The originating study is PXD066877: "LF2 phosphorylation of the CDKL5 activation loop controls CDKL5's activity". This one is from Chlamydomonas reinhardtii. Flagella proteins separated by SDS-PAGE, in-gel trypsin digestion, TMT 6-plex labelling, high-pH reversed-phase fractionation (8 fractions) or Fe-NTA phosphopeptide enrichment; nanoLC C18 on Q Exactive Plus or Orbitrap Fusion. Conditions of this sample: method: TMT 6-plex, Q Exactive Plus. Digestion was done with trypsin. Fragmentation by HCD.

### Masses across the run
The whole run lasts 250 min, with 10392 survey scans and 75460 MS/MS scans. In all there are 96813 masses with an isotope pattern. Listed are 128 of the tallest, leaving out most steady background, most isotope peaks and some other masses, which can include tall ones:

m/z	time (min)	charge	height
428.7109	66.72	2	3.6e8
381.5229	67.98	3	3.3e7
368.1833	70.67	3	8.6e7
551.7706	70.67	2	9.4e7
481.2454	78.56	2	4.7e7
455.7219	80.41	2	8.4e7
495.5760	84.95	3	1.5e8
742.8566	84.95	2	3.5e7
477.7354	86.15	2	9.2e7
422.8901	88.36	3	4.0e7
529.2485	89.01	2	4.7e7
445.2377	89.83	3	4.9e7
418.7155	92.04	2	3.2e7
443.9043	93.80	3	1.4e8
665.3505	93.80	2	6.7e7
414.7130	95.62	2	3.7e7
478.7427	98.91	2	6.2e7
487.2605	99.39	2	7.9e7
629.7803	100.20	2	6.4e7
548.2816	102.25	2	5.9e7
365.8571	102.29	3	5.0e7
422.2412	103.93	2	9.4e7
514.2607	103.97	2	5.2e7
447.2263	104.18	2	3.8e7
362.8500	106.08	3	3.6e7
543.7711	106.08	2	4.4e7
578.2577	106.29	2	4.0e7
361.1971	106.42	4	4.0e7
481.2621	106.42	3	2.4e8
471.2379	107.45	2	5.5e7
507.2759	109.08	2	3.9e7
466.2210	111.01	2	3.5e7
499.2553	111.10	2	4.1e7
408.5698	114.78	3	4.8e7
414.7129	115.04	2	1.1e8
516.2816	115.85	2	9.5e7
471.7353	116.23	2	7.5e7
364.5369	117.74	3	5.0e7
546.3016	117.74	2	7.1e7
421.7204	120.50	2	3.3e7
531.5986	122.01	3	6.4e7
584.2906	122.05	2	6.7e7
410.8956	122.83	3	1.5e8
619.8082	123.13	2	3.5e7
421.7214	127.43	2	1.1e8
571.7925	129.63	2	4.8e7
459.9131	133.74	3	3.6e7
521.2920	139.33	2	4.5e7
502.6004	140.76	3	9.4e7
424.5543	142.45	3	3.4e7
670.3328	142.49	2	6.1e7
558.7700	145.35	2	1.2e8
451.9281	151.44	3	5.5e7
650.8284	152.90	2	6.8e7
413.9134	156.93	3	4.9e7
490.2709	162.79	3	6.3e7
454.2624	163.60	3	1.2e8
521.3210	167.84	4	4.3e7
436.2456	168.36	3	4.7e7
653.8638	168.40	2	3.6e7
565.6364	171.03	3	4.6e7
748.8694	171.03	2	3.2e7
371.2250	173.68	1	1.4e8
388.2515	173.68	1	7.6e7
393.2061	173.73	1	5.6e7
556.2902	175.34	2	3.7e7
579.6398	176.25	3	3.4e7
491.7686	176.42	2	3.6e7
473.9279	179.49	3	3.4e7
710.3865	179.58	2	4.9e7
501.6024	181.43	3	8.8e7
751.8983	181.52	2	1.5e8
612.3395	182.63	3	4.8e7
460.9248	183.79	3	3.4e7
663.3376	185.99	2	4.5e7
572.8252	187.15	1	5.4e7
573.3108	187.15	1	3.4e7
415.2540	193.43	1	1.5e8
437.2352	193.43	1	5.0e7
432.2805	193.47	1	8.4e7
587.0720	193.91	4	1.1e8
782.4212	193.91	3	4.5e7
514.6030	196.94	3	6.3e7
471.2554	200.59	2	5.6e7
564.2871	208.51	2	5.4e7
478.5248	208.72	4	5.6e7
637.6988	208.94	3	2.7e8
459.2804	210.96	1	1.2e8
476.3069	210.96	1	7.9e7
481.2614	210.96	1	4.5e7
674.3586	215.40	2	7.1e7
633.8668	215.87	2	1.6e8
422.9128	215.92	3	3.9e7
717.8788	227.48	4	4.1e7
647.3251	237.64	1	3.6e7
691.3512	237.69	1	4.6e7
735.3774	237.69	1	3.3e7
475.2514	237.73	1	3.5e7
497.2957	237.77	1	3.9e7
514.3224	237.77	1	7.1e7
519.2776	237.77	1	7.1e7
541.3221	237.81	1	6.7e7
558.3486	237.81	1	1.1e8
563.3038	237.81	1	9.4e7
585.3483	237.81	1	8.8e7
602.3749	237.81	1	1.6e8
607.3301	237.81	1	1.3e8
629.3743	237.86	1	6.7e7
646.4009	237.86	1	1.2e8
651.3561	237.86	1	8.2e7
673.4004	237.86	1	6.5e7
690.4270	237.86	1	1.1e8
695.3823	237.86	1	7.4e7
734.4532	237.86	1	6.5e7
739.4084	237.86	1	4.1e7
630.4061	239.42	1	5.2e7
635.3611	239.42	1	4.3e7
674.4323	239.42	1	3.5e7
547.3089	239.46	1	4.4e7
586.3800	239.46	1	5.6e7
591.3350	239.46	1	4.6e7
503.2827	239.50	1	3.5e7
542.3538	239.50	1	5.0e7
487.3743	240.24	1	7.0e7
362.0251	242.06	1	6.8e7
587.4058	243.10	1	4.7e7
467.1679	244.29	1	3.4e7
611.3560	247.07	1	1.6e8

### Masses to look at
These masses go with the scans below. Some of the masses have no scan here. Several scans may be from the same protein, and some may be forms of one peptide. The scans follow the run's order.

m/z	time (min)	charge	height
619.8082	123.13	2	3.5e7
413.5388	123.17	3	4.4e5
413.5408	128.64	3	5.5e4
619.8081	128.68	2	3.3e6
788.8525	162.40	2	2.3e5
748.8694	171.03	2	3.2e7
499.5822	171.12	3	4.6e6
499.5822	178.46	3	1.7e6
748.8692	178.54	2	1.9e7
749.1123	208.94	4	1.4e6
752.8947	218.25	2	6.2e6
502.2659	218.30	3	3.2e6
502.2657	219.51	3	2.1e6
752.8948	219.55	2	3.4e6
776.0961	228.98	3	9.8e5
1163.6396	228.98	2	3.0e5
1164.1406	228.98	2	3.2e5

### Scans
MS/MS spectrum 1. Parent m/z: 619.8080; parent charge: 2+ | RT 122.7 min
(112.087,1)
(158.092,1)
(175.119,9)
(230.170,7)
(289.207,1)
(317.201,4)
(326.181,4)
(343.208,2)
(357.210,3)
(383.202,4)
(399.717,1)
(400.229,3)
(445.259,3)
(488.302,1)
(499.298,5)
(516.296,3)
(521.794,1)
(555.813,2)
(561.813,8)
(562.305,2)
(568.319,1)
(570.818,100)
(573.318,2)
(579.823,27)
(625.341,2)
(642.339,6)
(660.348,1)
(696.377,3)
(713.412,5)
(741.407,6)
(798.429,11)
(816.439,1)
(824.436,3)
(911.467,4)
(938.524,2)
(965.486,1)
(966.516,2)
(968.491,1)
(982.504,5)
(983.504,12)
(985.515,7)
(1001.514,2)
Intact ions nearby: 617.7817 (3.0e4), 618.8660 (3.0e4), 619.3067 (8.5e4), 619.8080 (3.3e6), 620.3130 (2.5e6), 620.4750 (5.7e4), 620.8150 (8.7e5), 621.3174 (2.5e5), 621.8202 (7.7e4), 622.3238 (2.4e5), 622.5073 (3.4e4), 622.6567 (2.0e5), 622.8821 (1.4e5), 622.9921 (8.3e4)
Possible identities:
* (+229.16)-SQAGS(+79.97)VGPAR: 0.99
Source protein: Uncharacterized protein (CHLRE_15g637050v5, A8JEB9)
Ions assigned: 112.087 = R-NH3 immonium, 158.092 = y(1)-NH3, 175.119 = y(1), 230.170 = cleaved tag, 289.207 = a(1), 317.201 = b(1), 326.181 = y(3)-NH3, 343.208 = y(3), 383.202 = y(4)-NH3, 400.229 = y(4), 445.259 = b(2), 488.302 = a(3), 499.298 = y(5), 516.296 = b(3), 568.319 = y(6)-H3PO4, 570.818 = precursor-H3PO4²⁺, 573.318 = b(4), 625.341 = y(7)-H3PO4, 642.339 = b(5)-H3PO4, 696.377 = y(8)-H3PO4, 741.407 = b(6)-H3PO4, 798.429 = b(7)-H3PO4, 824.436 = y(9)-H3PO4, 966.516 = b(9)-H3PO4

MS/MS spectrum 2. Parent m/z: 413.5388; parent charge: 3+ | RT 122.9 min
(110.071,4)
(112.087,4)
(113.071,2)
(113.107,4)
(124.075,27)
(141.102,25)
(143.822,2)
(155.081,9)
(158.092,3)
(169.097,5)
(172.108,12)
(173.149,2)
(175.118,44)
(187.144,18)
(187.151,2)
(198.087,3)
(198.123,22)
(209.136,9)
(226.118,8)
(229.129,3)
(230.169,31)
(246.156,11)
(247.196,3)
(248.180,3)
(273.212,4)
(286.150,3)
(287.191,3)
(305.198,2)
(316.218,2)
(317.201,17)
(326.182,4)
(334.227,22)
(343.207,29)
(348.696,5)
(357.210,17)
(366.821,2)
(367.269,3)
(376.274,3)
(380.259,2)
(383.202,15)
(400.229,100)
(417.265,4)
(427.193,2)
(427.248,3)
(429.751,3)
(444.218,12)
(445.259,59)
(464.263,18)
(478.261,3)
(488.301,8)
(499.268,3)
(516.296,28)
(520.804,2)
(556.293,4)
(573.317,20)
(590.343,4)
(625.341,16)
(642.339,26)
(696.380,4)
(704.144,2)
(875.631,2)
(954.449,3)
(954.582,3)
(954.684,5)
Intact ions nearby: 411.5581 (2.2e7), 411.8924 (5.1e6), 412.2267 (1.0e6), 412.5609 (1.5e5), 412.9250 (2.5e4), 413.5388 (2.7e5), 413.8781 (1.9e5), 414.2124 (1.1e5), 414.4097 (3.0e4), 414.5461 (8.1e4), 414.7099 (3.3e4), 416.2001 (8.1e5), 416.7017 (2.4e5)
Same neutral mass as scan 1, in a different charge state and at about the same time. Recurring here: scan 1's b(1), b(2), b(3), b(4), y(1), y(3) and y(4).
Possible identities:
* (+229.16)-SQAGS(+79.97)VGPAR: 0.90
Source protein: Uncharacterized protein (CHLRE_15g637050v5, A8JEB9)
Ions assigned: 112.087 = R-NH3 immonium, 141.102 = int PA-CO, 155.081 = int GP, 158.092 = y(1)-NH3, 169.097 = int PA, 172.108 = y(3)²⁺, 175.118 = y(1), 226.118 = int GPA, 229.129 = y(2)-NH3, 230.169 = cleaved tag, 246.156 = y(2), 317.201 = b(1), 326.182 = y(3)-NH3, 343.207 = y(3), 348.696 = y(8)-H3PO4²⁺, 383.202 = y(4)-NH3, 400.229 = y(4), 417.265 = a(2), 427.248 = b(2)-H2O, 445.259 = b(2), 488.301 = a(3), 499.268 = b(3)-NH3, 516.296 = b(3), 556.293 = b(4)-NH3, 573.317 = b(4), 625.341 = y(7)-H3PO4, 642.339 = b(5)-H3PO4, 696.380 = y(8)-H3PO4

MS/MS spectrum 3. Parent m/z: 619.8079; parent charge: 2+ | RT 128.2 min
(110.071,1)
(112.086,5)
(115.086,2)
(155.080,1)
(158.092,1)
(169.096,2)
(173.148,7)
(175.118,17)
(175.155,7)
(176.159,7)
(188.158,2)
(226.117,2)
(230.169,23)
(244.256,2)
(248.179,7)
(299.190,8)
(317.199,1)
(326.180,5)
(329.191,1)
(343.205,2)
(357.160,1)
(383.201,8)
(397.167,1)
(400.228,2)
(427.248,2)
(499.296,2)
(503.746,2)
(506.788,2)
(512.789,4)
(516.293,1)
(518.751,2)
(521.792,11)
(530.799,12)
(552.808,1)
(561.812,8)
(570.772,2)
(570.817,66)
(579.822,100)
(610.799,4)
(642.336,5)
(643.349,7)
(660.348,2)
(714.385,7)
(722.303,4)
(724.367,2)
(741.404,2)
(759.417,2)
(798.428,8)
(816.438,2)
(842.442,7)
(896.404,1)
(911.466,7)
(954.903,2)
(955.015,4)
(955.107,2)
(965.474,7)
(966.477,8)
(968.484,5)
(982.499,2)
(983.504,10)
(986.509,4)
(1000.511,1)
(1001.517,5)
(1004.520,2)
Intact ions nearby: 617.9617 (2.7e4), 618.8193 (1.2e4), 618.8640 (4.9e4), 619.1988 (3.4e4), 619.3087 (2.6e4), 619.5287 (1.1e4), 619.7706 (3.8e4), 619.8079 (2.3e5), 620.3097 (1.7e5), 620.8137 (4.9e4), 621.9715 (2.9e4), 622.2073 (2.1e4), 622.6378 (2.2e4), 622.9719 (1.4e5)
The same precursor as scan 1, but 6 min later. A modification may sit on another residue here, which would move the fragments between the two sites. The peaks in common include scan 1's y(1), y(3), y(4) and y(5).
Possible identities:
* (+229.16)-S(+79.97)QAGSVGPAR: 0.99
Source protein: Uncharacterized protein (CHLRE_15g637050v5, A8JEB9)
Ions assigned: 112.086 = R-NH3 immonium, 158.092 = y(1)-NH3, 175.118 = y(1), 226.117 = int GPA, 230.169 = cleaved tag, 326.180 = y(3)-NH3, 343.205 = y(3), 383.201 = y(4)-NH3, 397.167 = b(1), 400.228 = y(4), 427.248 = b(2)-H3PO4, 499.296 = y(5), 570.817 = precursor-H3PO4²⁺, 610.799 = precursor-H2O²⁺, 642.336 = b(5)-H3PO4, 643.349 = y(7), 714.385 = y(8), 722.303 = b(5)-H2O, 741.404 = b(6)-H3PO4, 798.428 = b(7)-H3PO4, 842.442 = y(9), 896.404 = b(7)

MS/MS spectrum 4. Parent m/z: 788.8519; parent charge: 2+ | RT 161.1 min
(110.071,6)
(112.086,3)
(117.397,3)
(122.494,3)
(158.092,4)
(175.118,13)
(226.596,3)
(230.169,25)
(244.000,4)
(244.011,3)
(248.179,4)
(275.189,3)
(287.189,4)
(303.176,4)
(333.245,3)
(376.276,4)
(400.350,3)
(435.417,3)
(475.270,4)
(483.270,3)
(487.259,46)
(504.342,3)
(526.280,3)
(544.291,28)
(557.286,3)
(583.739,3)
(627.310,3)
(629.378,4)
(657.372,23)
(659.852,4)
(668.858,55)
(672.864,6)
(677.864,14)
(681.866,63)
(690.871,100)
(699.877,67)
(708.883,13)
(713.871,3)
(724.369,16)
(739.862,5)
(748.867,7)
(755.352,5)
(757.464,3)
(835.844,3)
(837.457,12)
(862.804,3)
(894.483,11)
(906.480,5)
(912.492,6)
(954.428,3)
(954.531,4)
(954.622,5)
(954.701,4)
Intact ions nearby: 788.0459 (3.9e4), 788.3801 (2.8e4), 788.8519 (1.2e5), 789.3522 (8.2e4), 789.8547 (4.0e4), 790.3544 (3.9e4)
Possible identities:
* (+229.16)-GSTS(+79.97)LPAS(+79.97)PSAGR: 0.85
* (+229.16)-GSTS(+79.97)LPASPS(+79.97)AGR: 0.05
Localization is not certain.
Source protein: Uncharacterized protein (CHLRE_15g637050v5, A8JEB9)
Ions assigned (best match): 112.086 = R-NH3 immonium, 158.092 = y(1)-NH3, 175.118 = y(1), 230.169 = cleaved tag, 287.189 = b(1), 303.176 = y(3), 475.270 = b(3), 487.259 = y(5), 544.291 = b(4)-H3PO4, 657.372 = b(5)-H3PO4, 724.369 = y(8)-H3PO4, 739.862 = precursor-H3PO4²⁺, 755.352 = b(5), 837.457 = y(9)-H3PO4

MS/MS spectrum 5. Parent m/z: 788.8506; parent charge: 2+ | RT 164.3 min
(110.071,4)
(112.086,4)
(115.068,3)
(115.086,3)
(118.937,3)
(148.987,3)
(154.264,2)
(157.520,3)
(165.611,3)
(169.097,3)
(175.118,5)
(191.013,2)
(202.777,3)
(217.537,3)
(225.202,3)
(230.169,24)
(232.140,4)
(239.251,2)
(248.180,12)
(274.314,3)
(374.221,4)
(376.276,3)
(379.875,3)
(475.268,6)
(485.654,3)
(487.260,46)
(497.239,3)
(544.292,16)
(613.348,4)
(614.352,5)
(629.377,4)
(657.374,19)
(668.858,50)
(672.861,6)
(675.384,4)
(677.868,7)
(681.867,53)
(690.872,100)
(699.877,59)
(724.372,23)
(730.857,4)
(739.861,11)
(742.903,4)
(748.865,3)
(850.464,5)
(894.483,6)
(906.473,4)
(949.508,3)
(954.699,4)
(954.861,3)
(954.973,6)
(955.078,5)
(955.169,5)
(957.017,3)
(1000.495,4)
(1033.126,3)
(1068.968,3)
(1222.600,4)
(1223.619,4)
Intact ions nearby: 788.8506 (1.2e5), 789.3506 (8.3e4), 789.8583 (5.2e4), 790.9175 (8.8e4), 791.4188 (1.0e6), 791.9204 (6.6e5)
Same precursor as scan 4, but 3 min later. Shared peaks include that scan's b(3), y(1) and y(5).
Possible identities:
* (+229.16)-GSTS(+79.97)LPAS(+79.97)PSAGR: 0.95
Source protein: Uncharacterized protein (CHLRE_15g637050v5, A8JEB9)
Ions assigned: 112.086 = R-NH3 immonium, 175.118 = y(1), 230.169 = cleaved tag, 232.140 = y(2), 374.221 = b(2), 475.268 = b(3), 487.260 = y(5), 544.292 = b(4)-H3PO4, 657.374 = b(5)-H3PO4, 724.372 = y(8)-H3PO4, 739.861 = precursor-H3PO4²⁺

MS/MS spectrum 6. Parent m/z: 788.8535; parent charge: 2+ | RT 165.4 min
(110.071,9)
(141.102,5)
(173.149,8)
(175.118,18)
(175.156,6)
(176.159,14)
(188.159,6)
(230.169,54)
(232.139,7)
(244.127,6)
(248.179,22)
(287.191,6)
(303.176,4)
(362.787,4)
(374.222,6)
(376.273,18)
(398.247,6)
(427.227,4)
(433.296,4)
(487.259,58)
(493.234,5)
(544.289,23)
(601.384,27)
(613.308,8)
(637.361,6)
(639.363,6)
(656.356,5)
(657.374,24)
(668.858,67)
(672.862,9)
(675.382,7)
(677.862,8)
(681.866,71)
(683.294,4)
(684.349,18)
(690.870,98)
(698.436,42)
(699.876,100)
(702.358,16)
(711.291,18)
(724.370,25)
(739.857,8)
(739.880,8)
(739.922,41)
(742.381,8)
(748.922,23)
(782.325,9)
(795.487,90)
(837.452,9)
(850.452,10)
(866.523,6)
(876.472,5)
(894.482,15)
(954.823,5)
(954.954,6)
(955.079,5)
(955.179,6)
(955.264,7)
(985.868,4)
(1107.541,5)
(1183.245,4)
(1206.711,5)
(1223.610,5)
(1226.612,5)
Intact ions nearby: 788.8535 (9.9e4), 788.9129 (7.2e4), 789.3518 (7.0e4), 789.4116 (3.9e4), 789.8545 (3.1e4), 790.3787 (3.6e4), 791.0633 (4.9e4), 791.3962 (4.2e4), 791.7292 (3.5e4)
Same precursor as scan 4, but 4 min later. The peaks in common include scan 4's b(1), y(1), y(3) and y(5).
Possible identities:
* (+229.16)-GSTS(+79.97)LPAS(+79.97)PSAGR: 0.55
* (+229.16)-GST(+79.97)SLPAS(+79.97)PSAGR: 0.40
Localization is not certain.
Source protein: Uncharacterized protein (CHLRE_15g637050v5, A8JEB9)
Ions assigned (best match): 175.118 = y(1), 230.169 = cleaved tag, 232.139 = y(2), 287.191 = b(1), 303.176 = y(3), 374.222 = b(2), 487.259 = y(5), 544.289 = b(4)-H3PO4, 657.374 = b(5)-H3PO4, 724.370 = y(8)-H3PO4, 739.857 = precursor-H3PO4²⁺, 837.452 = y(9)-H3PO4

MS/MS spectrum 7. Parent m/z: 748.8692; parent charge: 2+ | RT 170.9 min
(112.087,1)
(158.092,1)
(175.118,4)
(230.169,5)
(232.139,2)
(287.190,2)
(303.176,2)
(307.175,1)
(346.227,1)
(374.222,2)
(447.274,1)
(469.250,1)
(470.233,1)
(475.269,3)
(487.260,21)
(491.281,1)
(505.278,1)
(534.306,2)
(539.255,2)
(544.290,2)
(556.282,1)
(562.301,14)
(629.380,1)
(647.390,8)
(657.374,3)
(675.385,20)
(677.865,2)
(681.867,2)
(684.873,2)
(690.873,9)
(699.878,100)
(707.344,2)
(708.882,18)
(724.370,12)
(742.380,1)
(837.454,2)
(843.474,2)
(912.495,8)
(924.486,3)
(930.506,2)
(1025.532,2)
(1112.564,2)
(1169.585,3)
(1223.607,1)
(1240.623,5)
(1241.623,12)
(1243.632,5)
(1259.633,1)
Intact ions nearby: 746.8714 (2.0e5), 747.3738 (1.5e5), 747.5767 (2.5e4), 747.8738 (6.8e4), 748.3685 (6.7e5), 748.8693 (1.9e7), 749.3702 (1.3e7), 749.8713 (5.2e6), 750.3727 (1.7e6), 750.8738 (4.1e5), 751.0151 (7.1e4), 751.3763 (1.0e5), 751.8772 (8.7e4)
Compared with scan 5, this peptide measures about 79.96 Da lighter. Shared peaks include scan 5's b(2), b(3), y(1), y(2) and y(5).
Possible identities:
* (+229.16)-GSTSLPAS(+79.97)PSAGR: 0.99
Source protein: Uncharacterized protein (CHLRE_15g637050v5, A8JEB9)
Ions assigned: 112.087 = R-NH3 immonium, 158.092 = y(1)-NH3, 175.118 = y(1), 230.169 = cleaved tag, 232.139 = y(2), 287.190 = b(1), 303.176 = y(3), 346.227 = a(2), 374.222 = b(2), 447.274 = a(3), 469.250 = y(5)-H2O, 470.233 = y(5)-NH3, 475.269 = b(3), 487.260 = y(5), 534.306 = a(4), 544.290 = b(4)-H2O, 556.282 = y(6)-H3PO4, 562.301 = b(4), 647.390 = a(5), 657.374 = b(5)-H2O, 675.385 = b(5), 699.878 = precursor-H3PO4²⁺, 724.370 = y(8)-H3PO4, 837.454 = y(9)-H3PO4, 843.474 = b(7), 912.495 = b(8)-H3PO4, 924.486 = y(10)-H3PO4, 1025.532 = y(11)-H3PO4, 1112.564 = y(12)-H3PO4

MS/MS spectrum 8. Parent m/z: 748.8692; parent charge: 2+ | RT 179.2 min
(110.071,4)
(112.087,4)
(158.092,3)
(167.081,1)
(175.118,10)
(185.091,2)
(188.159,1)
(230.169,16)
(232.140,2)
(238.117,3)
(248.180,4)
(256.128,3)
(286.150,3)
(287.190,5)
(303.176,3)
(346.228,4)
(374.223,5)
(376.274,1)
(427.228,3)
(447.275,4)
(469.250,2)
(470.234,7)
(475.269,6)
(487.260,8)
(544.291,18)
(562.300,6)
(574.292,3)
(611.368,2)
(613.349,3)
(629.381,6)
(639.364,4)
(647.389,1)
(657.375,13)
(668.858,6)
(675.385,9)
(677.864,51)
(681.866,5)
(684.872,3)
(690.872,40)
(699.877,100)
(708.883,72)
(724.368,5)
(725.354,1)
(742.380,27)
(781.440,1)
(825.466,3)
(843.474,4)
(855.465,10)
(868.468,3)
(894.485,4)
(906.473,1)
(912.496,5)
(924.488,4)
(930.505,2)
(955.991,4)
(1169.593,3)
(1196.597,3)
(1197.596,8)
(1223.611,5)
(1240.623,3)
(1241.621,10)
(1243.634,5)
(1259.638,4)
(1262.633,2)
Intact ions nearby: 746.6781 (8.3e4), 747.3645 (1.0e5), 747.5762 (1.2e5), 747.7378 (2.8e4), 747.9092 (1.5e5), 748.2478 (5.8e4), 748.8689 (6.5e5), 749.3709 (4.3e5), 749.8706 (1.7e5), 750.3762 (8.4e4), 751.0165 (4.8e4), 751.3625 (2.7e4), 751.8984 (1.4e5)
Same precursor as scan 7, but 8 min later. A modification may sit on another residue here, which would move the fragments between the two sites. Shared peaks include scan 7's b(1), b(2), b(3), y(1), y(2), y(3) and y(5).
Possible identities:
* (+229.16)-GSTS(+79.97)LPASPSAGR: 0.98
Source protein: Uncharacterized protein (CHLRE_15g637050v5, A8JEB9)
Ions assigned: 112.087 = R-NH3 immonium, 158.092 = y(1)-NH3, 167.081 = int SP-H2O, 175.118 = y(1), 185.091 = int SP, 230.169 = cleaved tag, 232.140 = y(2), 238.117 = int PAS-H2O, 256.128 = int PAS, 286.150 = y(3)-NH3, 287.190 = b(1), 303.176 = y(3), 346.228 = a(2), 374.223 = b(2), 447.275 = a(3), 469.250 = y(5)-H2O, 470.234 = y(5)-NH3, 475.269 = b(3), 487.260 = y(5), 544.291 = b(4)-H3PO4, 574.292 = y(6), 657.375 = b(5)-H3PO4, 699.877 = precursor-H3PO4²⁺, 724.368 = y(8)-H2O, 725.354 = y(8)-NH3, 742.380 = y(8), 825.466 = b(7)-H3PO4, 855.465 = y(9), 912.496 = b(8)-H3PO4, 924.488 = y(10)-H3PO4

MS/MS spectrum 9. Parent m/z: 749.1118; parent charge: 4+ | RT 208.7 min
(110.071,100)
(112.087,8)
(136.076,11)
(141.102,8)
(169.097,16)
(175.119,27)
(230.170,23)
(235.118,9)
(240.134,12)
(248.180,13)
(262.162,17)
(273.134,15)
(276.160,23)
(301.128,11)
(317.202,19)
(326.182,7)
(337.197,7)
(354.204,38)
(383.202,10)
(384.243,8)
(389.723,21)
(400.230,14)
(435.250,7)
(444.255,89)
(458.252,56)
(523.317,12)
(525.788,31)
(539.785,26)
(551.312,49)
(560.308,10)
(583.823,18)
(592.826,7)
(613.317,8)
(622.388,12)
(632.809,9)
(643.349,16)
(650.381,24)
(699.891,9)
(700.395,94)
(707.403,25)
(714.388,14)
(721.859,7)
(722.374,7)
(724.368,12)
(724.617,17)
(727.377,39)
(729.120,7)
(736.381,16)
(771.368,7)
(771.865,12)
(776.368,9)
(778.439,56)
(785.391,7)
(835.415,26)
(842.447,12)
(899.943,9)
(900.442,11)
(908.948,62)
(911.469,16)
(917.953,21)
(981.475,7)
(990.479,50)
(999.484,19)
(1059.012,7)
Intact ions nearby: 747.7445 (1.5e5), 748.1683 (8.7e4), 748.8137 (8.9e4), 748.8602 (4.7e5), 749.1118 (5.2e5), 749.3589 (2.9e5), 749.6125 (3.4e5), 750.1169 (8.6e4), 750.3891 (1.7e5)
Possible identities:
* (+229.16)-SPHVGAHYFTDSAEVRS(+79.97)QAGSVGPAR via the M+1 peak: 0.98
Source protein: Uncharacterized protein (CHLRE_15g637050v5, A8JEB9)
Ions assigned: 110.071 = H immonium, 112.087 = R-NH3 immonium, 136.076 = Y immonium, 141.102 = int PA-CO, 169.097 = int PA, 175.119 = y(1), 230.170 = cleaved tag, 235.118 = int PH, 273.134 = int HY-CO, 276.160 = b(3)²⁺, 301.128 = int HY, 317.202 = b(1), 326.182 = y(3)-NH3, 354.204 = b(5)²⁺, 383.202 = y(4)-NH3, 389.723 = b(6)²⁺, 400.230 = y(4), 458.252 = b(7)²⁺, 523.317 = a(3), 539.785 = b(8)²⁺, 551.312 = b(3), 583.823 = y(12)-H3PO4²⁺, 613.317 = b(9)²⁺, 622.388 = a(4), 632.809 = y(12)²⁺, 643.349 = y(7), 650.381 = b(4), 707.403 = b(5), 714.388 = y(8), 724.368 = precursor-H3PO4⁴⁺, 724.617 = precursor-H3PO4⁴⁺ iso1, 727.377 = y(15)-H3PO4²⁺, 776.368 = y(15)²⁺, 778.439 = b(6), 835.415 = y(17)-H3PO4²⁺, 842.447 = y(9), 908.948 = y(18)-H3PO4²⁺, 911.469 = y(10)-H3PO4, 990.479 = y(19)-H3PO4²⁺, 1059.012 = y(20)-H3PO4²⁺

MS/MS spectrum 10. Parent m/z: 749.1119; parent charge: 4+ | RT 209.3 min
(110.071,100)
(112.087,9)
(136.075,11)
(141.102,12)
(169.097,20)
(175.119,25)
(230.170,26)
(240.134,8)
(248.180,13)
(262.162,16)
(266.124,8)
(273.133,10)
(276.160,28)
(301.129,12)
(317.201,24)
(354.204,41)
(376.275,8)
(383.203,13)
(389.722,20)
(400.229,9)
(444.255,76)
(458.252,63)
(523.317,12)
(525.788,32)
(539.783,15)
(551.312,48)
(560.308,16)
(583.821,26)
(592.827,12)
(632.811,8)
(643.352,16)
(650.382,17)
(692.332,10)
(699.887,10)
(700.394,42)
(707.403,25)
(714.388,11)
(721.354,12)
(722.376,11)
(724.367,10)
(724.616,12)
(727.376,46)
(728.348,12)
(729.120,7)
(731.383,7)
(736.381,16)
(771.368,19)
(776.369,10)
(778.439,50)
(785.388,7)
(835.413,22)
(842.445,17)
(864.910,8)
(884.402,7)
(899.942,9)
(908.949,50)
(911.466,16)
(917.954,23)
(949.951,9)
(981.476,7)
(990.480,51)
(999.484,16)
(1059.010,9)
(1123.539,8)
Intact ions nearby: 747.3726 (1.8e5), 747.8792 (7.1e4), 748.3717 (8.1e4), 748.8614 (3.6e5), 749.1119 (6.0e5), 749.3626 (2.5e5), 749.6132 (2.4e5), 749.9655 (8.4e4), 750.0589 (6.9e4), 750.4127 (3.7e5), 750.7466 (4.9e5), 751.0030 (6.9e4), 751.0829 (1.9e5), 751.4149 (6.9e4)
Possible identities:
* (+229.16)-SPHVGAHYFTDSAEVRS(+79.97)QAGSVGPAR via the M+1 peak: 0.99
Source protein: Uncharacterized protein (CHLRE_15g637050v5, A8JEB9)
Ions assigned: 110.071 = H immonium, 112.087 = R-NH3 immonium, 136.075 = Y immonium, 141.102 = int PA-CO, 169.097 = int PA, 175.119 = y(1), 230.170 = cleaved tag, 266.124 = int GAH, 273.133 = int HY-CO, 276.160 = b(3)²⁺, 301.129 = int HY, 317.201 = b(1), 354.204 = b(5)²⁺, 383.203 = y(4)-NH3, 389.722 = b(6)²⁺, 400.229 = y(4), 458.252 = b(7)²⁺, 523.317 = a(3), 539.783 = b(8)²⁺, 551.312 = b(3), 583.821 = y(12)-H3PO4²⁺, 632.811 = y(12)²⁺, 643.352 = y(7), 650.382 = b(4), 707.403 = b(5), 714.388 = y(8), 721.354 = b(11)²⁺, 724.367 = precursor-H3PO4⁴⁺, 724.616 = precursor-H3PO4⁴⁺ iso1, 727.376 = y(15)-H3PO4²⁺, 776.369 = y(15)²⁺, 778.439 = b(6), 835.413 = y(17)-H3PO4²⁺, 842.445 = y(9), 864.910 = b(14)²⁺, 884.402 = y(17)²⁺, 908.949 = y(18)-H3PO4²⁺, 911.466 = y(10)-H3PO4, 990.480 = y(19)-H3PO4²⁺, 1059.010 = y(20)-H3PO4²⁺

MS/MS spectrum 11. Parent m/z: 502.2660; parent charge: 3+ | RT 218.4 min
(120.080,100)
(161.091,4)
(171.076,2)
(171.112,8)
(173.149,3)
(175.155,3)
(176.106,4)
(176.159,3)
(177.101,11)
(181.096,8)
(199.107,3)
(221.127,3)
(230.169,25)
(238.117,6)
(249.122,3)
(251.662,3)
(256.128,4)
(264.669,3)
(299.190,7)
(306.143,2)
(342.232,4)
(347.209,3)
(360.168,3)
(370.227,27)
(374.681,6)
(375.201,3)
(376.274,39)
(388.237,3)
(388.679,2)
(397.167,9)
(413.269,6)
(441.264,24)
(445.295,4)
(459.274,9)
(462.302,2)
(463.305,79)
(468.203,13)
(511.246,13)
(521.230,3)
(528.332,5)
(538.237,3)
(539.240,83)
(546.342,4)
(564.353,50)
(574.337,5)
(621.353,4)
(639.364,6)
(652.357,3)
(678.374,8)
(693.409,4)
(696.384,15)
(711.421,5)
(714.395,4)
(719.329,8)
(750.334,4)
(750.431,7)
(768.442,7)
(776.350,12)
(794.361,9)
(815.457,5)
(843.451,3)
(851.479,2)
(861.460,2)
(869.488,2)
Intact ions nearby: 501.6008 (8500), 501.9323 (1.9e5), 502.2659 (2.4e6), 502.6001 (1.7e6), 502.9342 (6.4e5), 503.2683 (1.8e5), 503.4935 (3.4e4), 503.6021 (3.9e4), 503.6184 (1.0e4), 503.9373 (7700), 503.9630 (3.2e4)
Possible identities:
* (+229.16)-S(+79.97)AAPTGFTSK(+229.16): 0.99
Source protein: Uncharacterized protein (CHLRE_15g637050v5, A8JEB9)
Ions assigned: 120.080 = F immonium, 171.112 = int PT-CO, 181.096 = int PT-H2O, 199.107 = int PT, 221.127 = int FT-CO, 230.169 = cleaved tag, 238.117 = int PTG-H2O, 249.122 = int FT, 256.128 = int PTG, 306.143 = int TGF, 347.209 = y(4)-H2O²⁺, 370.227 = b(2)-H3PO4, 376.274 = y(1), 397.167 = b(1), 441.264 = b(3)-H3PO4, 445.295 = y(2)-H2O, 463.305 = y(2), 468.203 = b(2), 511.246 = a(3), 521.230 = b(3)-H2O, 539.240 = b(3), 546.342 = y(3)-H2O, 564.353 = y(3), 639.364 = b(5)-H3PO4, 693.409 = y(4)-H2O, 696.384 = b(6)-H3PO4, 711.421 = y(4), 719.329 = b(5)-H2O, 750.431 = y(5)-H2O, 768.442 = y(5), 776.350 = b(6)-H2O, 794.361 = b(6), 843.451 = b(7)-H3PO4, 851.479 = y(6)-H2O, 869.488 = y(6)

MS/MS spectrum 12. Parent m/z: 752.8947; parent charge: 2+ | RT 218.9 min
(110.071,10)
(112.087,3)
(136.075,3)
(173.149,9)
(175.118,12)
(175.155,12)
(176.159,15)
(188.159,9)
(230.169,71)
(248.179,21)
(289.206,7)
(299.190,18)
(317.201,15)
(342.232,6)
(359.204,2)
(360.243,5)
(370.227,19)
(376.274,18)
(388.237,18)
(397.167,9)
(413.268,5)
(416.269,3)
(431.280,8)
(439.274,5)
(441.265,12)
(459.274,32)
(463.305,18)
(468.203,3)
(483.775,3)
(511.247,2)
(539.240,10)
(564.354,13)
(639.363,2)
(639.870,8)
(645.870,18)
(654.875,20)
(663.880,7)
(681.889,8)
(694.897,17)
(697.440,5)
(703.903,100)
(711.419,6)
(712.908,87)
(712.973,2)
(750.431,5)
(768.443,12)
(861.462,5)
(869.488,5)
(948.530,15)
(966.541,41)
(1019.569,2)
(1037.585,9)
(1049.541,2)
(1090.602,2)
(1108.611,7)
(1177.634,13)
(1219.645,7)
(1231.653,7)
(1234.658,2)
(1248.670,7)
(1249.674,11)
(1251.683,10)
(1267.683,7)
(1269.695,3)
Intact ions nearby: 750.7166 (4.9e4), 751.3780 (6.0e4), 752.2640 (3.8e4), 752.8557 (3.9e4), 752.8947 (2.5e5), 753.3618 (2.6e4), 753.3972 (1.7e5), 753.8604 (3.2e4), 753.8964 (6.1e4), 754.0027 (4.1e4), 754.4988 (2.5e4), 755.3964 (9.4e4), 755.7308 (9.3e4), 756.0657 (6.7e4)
Same neutral mass as scan 11, in a different charge state. Shared peaks include scan 11's b(2), b(3), y(1), y(2), y(3), y(4), y(5) and y(6).
Possible identities:
* (+229.16)-S(+79.97)AAPTGFTSK(+229.16): 0.99
Source protein: Uncharacterized protein (CHLRE_15g637050v5, A8JEB9)
Ions assigned: 230.169 = cleaved tag, 370.227 = b(2)-H3PO4, 376.274 = y(1), 397.167 = b(1), 441.265 = b(3)-H3PO4, 463.305 = y(2), 468.203 = b(2), 483.775 = y(7)²⁺, 511.247 = a(3), 539.240 = b(3), 564.354 = y(3), 639.363 = b(5)-H3PO4, 703.903 = precursor-H3PO4²⁺, 711.419 = y(4), 750.431 = y(5)-H2O, 768.443 = y(5), 869.488 = y(6), 948.530 = y(7)-H2O, 966.541 = y(7), 1019.569 = y(8)-H2O, 1037.585 = y(8), 1090.602 = y(9)-H2O, 1108.611 = y(9)

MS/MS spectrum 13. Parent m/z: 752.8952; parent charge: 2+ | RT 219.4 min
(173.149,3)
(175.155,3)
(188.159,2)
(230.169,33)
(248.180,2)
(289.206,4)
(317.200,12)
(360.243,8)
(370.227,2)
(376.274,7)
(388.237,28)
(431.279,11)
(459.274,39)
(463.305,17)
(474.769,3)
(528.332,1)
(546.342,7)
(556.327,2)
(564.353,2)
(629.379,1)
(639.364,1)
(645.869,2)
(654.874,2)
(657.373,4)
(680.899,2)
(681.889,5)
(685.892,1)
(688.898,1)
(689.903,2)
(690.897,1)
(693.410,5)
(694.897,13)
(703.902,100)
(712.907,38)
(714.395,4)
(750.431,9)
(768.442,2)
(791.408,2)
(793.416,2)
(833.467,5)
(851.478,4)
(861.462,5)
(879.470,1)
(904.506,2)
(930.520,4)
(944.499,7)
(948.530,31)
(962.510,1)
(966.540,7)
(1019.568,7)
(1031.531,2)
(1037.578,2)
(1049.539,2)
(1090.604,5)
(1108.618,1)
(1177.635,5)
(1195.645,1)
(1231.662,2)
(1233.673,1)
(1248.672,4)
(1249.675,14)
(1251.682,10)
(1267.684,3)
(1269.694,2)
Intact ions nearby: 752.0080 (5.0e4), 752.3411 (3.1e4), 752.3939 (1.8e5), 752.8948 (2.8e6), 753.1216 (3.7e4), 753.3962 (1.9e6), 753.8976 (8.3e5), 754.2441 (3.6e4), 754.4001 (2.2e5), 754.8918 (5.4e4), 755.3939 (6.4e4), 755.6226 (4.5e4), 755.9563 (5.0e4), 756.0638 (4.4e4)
Possible identities:
* (+229.16)-SAAPTGFT(+79.97)SK(+229.16): 0.95
* (+229.16)-SAAPTGFTS(+79.97)K(+229.16): 0.05
Localization is not certain.
Source protein: Uncharacterized protein (CHLRE_15g637050v5, A8JEB9)
Ions assigned (best match): 230.169 = cleaved tag, 289.206 = a(1), 317.200 = b(1), 360.243 = a(2), 370.227 = b(2)-H2O, 376.274 = y(1), 388.237 = b(2), 431.279 = a(3), 459.274 = b(3), 463.305 = y(2), 474.769 = y(7)-H3PO4²⁺, 528.332 = a(4), 546.342 = y(3)-H3PO4, 556.327 = b(4), 629.379 = a(5), 639.364 = b(5)-H2O, 657.373 = b(5), 693.410 = y(4)-H3PO4, 703.902 = precursor-H3PO4²⁺, 714.395 = b(6), 750.431 = y(5)-H3PO4, 833.467 = a(7), 851.478 = y(6)-H3PO4, 861.462 = b(7), 944.499 = b(8)-H3PO4, 948.530 = y(7)-H3PO4, 1019.568 = y(8)-H3PO4, 1031.531 = b(9)-H3PO4, 1090.604 = y(9)-H3PO4

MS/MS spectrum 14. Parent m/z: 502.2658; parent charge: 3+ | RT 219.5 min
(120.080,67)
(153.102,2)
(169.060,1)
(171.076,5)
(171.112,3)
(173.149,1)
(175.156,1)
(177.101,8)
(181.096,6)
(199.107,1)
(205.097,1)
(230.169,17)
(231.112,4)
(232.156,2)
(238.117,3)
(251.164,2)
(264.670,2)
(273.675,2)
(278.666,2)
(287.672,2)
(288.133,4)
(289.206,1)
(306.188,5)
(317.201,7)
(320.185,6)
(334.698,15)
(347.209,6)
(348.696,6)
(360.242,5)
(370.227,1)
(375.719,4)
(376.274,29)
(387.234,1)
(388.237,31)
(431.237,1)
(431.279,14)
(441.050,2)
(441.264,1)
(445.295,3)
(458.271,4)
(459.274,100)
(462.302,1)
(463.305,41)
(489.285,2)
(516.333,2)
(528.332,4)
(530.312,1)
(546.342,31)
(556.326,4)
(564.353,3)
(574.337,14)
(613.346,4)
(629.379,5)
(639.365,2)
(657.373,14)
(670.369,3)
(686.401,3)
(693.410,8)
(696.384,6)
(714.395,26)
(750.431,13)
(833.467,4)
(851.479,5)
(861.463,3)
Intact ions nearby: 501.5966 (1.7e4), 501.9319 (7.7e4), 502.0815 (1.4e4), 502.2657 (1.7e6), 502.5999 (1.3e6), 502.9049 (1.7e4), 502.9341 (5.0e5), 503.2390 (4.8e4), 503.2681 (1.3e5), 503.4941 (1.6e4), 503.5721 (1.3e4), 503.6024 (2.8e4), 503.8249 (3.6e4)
The same neutral mass as scan 13, at another charge and at about the same time. Shared peaks include scan 13's b(2), b(3), b(4), b(5), b(6), b(7), y(1) and y(2).
Possible identities:
* (+229.16)-SAAPTGFT(+79.97)SK(+229.16): 0.98
Source protein: Uncharacterized protein (CHLRE_15g637050v5, A8JEB9)
Ions assigned: 120.080 = F immonium, 171.112 = int PT-CO, 177.101 = int GF-CO, 181.096 = int PT-H2O, 199.107 = int PT, 205.097 = int GF, 230.169 = cleaved tag, 232.156 = y(2)²⁺, 273.675 = y(3)-H3PO4²⁺, 289.206 = a(1), 317.201 = b(1), 347.209 = y(4)-H3PO4²⁺, 360.242 = a(2), 370.227 = b(2)-H2O, 375.719 = y(5)-H3PO4²⁺, 376.274 = y(1), 388.237 = b(2), 431.279 = a(3), 441.264 = b(3)-H2O, 445.295 = y(2)-H2O, 459.274 = b(3), 463.305 = y(2), 528.332 = a(4), 546.342 = y(3)-H3PO4, 556.326 = b(4), 629.379 = a(5), 639.365 = b(5)-H2O, 657.373 = b(5), 686.401 = a(6), 693.410 = y(4)-H3PO4, 696.384 = b(6)-H2O, 714.395 = b(6), 750.431 = y(5)-H3PO4, 833.467 = a(7), 851.479 = y(6)-H3PO4, 861.463 = b(7)

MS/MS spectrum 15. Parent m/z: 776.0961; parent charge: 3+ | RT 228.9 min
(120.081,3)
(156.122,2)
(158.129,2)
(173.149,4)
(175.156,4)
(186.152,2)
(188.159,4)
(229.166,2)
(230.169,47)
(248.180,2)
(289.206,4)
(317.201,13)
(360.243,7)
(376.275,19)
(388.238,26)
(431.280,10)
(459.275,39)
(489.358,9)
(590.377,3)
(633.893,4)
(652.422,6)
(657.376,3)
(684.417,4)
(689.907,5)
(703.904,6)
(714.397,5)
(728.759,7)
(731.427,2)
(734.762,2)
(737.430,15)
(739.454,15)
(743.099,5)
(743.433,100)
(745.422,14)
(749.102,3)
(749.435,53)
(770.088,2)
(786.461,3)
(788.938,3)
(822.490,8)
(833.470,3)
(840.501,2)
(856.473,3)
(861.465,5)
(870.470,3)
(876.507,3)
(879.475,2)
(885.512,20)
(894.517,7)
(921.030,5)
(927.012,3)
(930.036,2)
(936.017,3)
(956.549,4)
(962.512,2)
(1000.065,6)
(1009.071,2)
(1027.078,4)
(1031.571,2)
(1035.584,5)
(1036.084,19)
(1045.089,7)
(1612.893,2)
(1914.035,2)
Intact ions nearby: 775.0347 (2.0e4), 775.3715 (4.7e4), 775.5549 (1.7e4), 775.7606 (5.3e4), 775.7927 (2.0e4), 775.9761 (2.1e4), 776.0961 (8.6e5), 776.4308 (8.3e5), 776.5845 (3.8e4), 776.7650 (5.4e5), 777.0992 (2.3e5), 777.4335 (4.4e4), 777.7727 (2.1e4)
Compared with scan 13, the neutral mass is about 821.49 Da heavier. The peaks in common include scan 13's b(1), b(2), b(3), b(5), b(6), b(7) and y(1).
Possible identities:
* (+229.16)-SAAPTGFTSK(+229.16)T(+79.97)SYLK(+229.16): 0.95
* (+229.16)-SAAPTGFTS(+79.97)K(+229.16)TSYLK(+229.16): 0.05
Localization is not certain.
Source protein: Uncharacterized protein (CHLRE_15g637050v5, A8JEB9)
Ions assigned (best match): 120.081 = F immonium, 230.169 = cleaved tag, 289.206 = a(1), 317.201 = b(1), 360.243 = a(2), 376.275 = y(1), 388.238 = b(2), 431.280 = a(3), 459.275 = b(3), 489.358 = y(2), 590.377 = y(6)-H3PO4²⁺, 633.893 = y(7)-H3PO4²⁺, 652.422 = y(3), 657.376 = b(5), 684.417 = y(8)-H3PO4²⁺, 703.904 = b(10)²⁺, 714.397 = b(6), 739.454 = y(4), 743.433 = precursor-H3PO4³⁺, 745.422 = b(11)-H3PO4²⁺, 770.088 = precursor-H2O³⁺, 786.461 = y(10)-H3PO4²⁺, 788.938 = b(12)-H3PO4²⁺, 822.490 = y(5)-H3PO4, 833.470 = a(7), 861.465 = b(7), 870.470 = b(13)-H3PO4²⁺, 885.512 = y(12)-H3PO4²⁺, 921.030 = y(13)-H3PO4²⁺, 927.012 = b(14)-H3PO4²⁺, 956.549 = y(14)-H3PO4²⁺, 962.512 = b(8)

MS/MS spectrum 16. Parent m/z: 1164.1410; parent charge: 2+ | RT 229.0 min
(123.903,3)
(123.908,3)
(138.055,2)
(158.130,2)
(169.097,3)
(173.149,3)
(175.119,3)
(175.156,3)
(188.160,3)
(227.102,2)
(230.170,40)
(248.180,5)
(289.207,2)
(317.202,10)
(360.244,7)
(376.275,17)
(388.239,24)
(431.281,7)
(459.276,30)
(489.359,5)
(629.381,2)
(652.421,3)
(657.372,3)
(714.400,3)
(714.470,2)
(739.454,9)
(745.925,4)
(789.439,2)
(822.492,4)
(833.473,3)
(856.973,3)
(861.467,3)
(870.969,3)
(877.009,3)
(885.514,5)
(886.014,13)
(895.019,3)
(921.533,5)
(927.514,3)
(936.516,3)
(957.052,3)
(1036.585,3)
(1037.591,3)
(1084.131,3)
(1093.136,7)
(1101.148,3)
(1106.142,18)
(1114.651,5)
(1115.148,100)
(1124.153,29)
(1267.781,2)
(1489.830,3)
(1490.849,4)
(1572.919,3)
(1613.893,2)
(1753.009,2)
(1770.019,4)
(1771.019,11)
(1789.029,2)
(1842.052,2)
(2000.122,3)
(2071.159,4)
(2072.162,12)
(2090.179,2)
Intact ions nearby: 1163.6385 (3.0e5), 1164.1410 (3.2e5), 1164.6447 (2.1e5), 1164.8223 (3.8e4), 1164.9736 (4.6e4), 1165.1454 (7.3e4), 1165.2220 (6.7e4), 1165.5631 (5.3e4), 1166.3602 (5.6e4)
Possible identities:
* (+229.16)-SAAPTGFTSK(+229.16)T(+79.97)SYLK(+229.16) via the M+1 peak: 0.50
* (+229.16)-SAAPTGFTS(+79.97)K(+229.16)TSYLK(+229.16) via the M+1 peak: 0.25
* (+229.16)-SAAPTGFT(+79.97)SK(+229.16)TSYLK(+229.16) via the M+1 peak: 0.20
Localization is not certain.
Source protein: Uncharacterized protein (CHLRE_15g637050v5, A8JEB9)
Ions assigned (best match): 230.170 = cleaved tag, 289.207 = a(1), 317.202 = b(1), 360.244 = a(2), 376.275 = y(1), 388.239 = b(2), 431.281 = a(3), 459.276 = b(3), 489.359 = y(2), 629.381 = a(5), 652.421 = y(3), 657.372 = b(5), 714.400 = b(6), 739.454 = y(4), 822.492 = y(5)-H3PO4, 833.473 = a(7), 861.467 = b(7), 885.514 = y(12)-H3PO4²⁺, 886.014 = y(12)-H3PO4²⁺ iso1, 1114.651 = precursor-H3PO4²⁺, 1115.148 = precursor-H3PO4²⁺ iso1, 1489.830 = b(11)-H3PO4, 1770.019 = y(12)-H3PO4, 1771.019 = y(12)-H3PO4 iso1

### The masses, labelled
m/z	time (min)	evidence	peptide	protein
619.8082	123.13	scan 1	(+229.16)-SQAGS(+79.97)VGPAR	Uncharacterized protein (A8JEB9)
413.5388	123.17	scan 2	(+229.16)-SQAGS(+79.97)VGPAR	Uncharacterized protein (A8JEB9)
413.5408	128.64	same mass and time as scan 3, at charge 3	(+229.16)-S(+79.97)QAGSVGPAR	Uncharacterized protein (A8JEB9)
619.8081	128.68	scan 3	(+229.16)-S(+79.97)QAGSVGPAR	Uncharacterized protein (A8JEB9)
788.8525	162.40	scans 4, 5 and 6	(+229.16)-GSTS(+79.97)LPAS(+79.97)PSAGR	Uncharacterized protein (A8JEB9)
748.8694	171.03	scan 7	(+229.16)-GSTSLPAS(+79.97)PSAGR	Uncharacterized protein (A8JEB9)
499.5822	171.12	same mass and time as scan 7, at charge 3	(+229.16)-GSTSLPAS(+79.97)PSAGR	Uncharacterized protein (A8JEB9)
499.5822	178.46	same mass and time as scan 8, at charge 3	(+229.16)-GSTS(+79.97)LPASPSAGR	Uncharacterized protein (A8JEB9)
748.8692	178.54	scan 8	(+229.16)-GSTS(+79.97)LPASPSAGR	Uncharacterized protein (A8JEB9)
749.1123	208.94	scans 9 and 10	(+229.16)-SPHVGAHYFTDSAEVRS(+79.97)QAGSVGPAR via the M+1 peak	Uncharacterized protein (A8JEB9)
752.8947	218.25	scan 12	(+229.16)-S(+79.97)AAPTGFTSK(+229.16)	Uncharacterized protein (A8JEB9)
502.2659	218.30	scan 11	(+229.16)-S(+79.97)AAPTGFTSK(+229.16)	Uncharacterized protein (A8JEB9)
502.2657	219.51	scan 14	(+229.16)-SAAPTGFT(+79.97)SK(+229.16)	Uncharacterized protein (A8JEB9)
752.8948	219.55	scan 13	(+229.16)-SAAPTGFT(+79.97)SK(+229.16) (site uncertain)	Uncharacterized protein (A8JEB9)
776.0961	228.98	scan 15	(+229.16)-SAAPTGFTSK(+229.16)T(+79.97)SYLK(+229.16) (site uncertain)	Uncharacterized protein (A8JEB9)
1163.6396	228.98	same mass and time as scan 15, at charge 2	(+229.16)-SAAPTGFTSK(+229.16)T(+79.97)SYLK(+229.16) (site uncertain)	Uncharacterized protein (A8JEB9)
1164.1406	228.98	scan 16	(+229.16)-SAAPTGFTSK(+229.16)T(+79.97)SYLK(+229.16) via the M+1 peak (site uncertain)	Uncharacterized protein (A8JEB9)

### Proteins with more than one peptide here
- Scans 1, 2, 3, 4, 5, 6, 7, 8, 9, 10, 11, 12, 13, 14, 15 and 16: 5 peptides of Uncharacterized protein (CHLRE_15g637050v5, A8JEB9). These scans cover residues 36-89 of its 122 residues.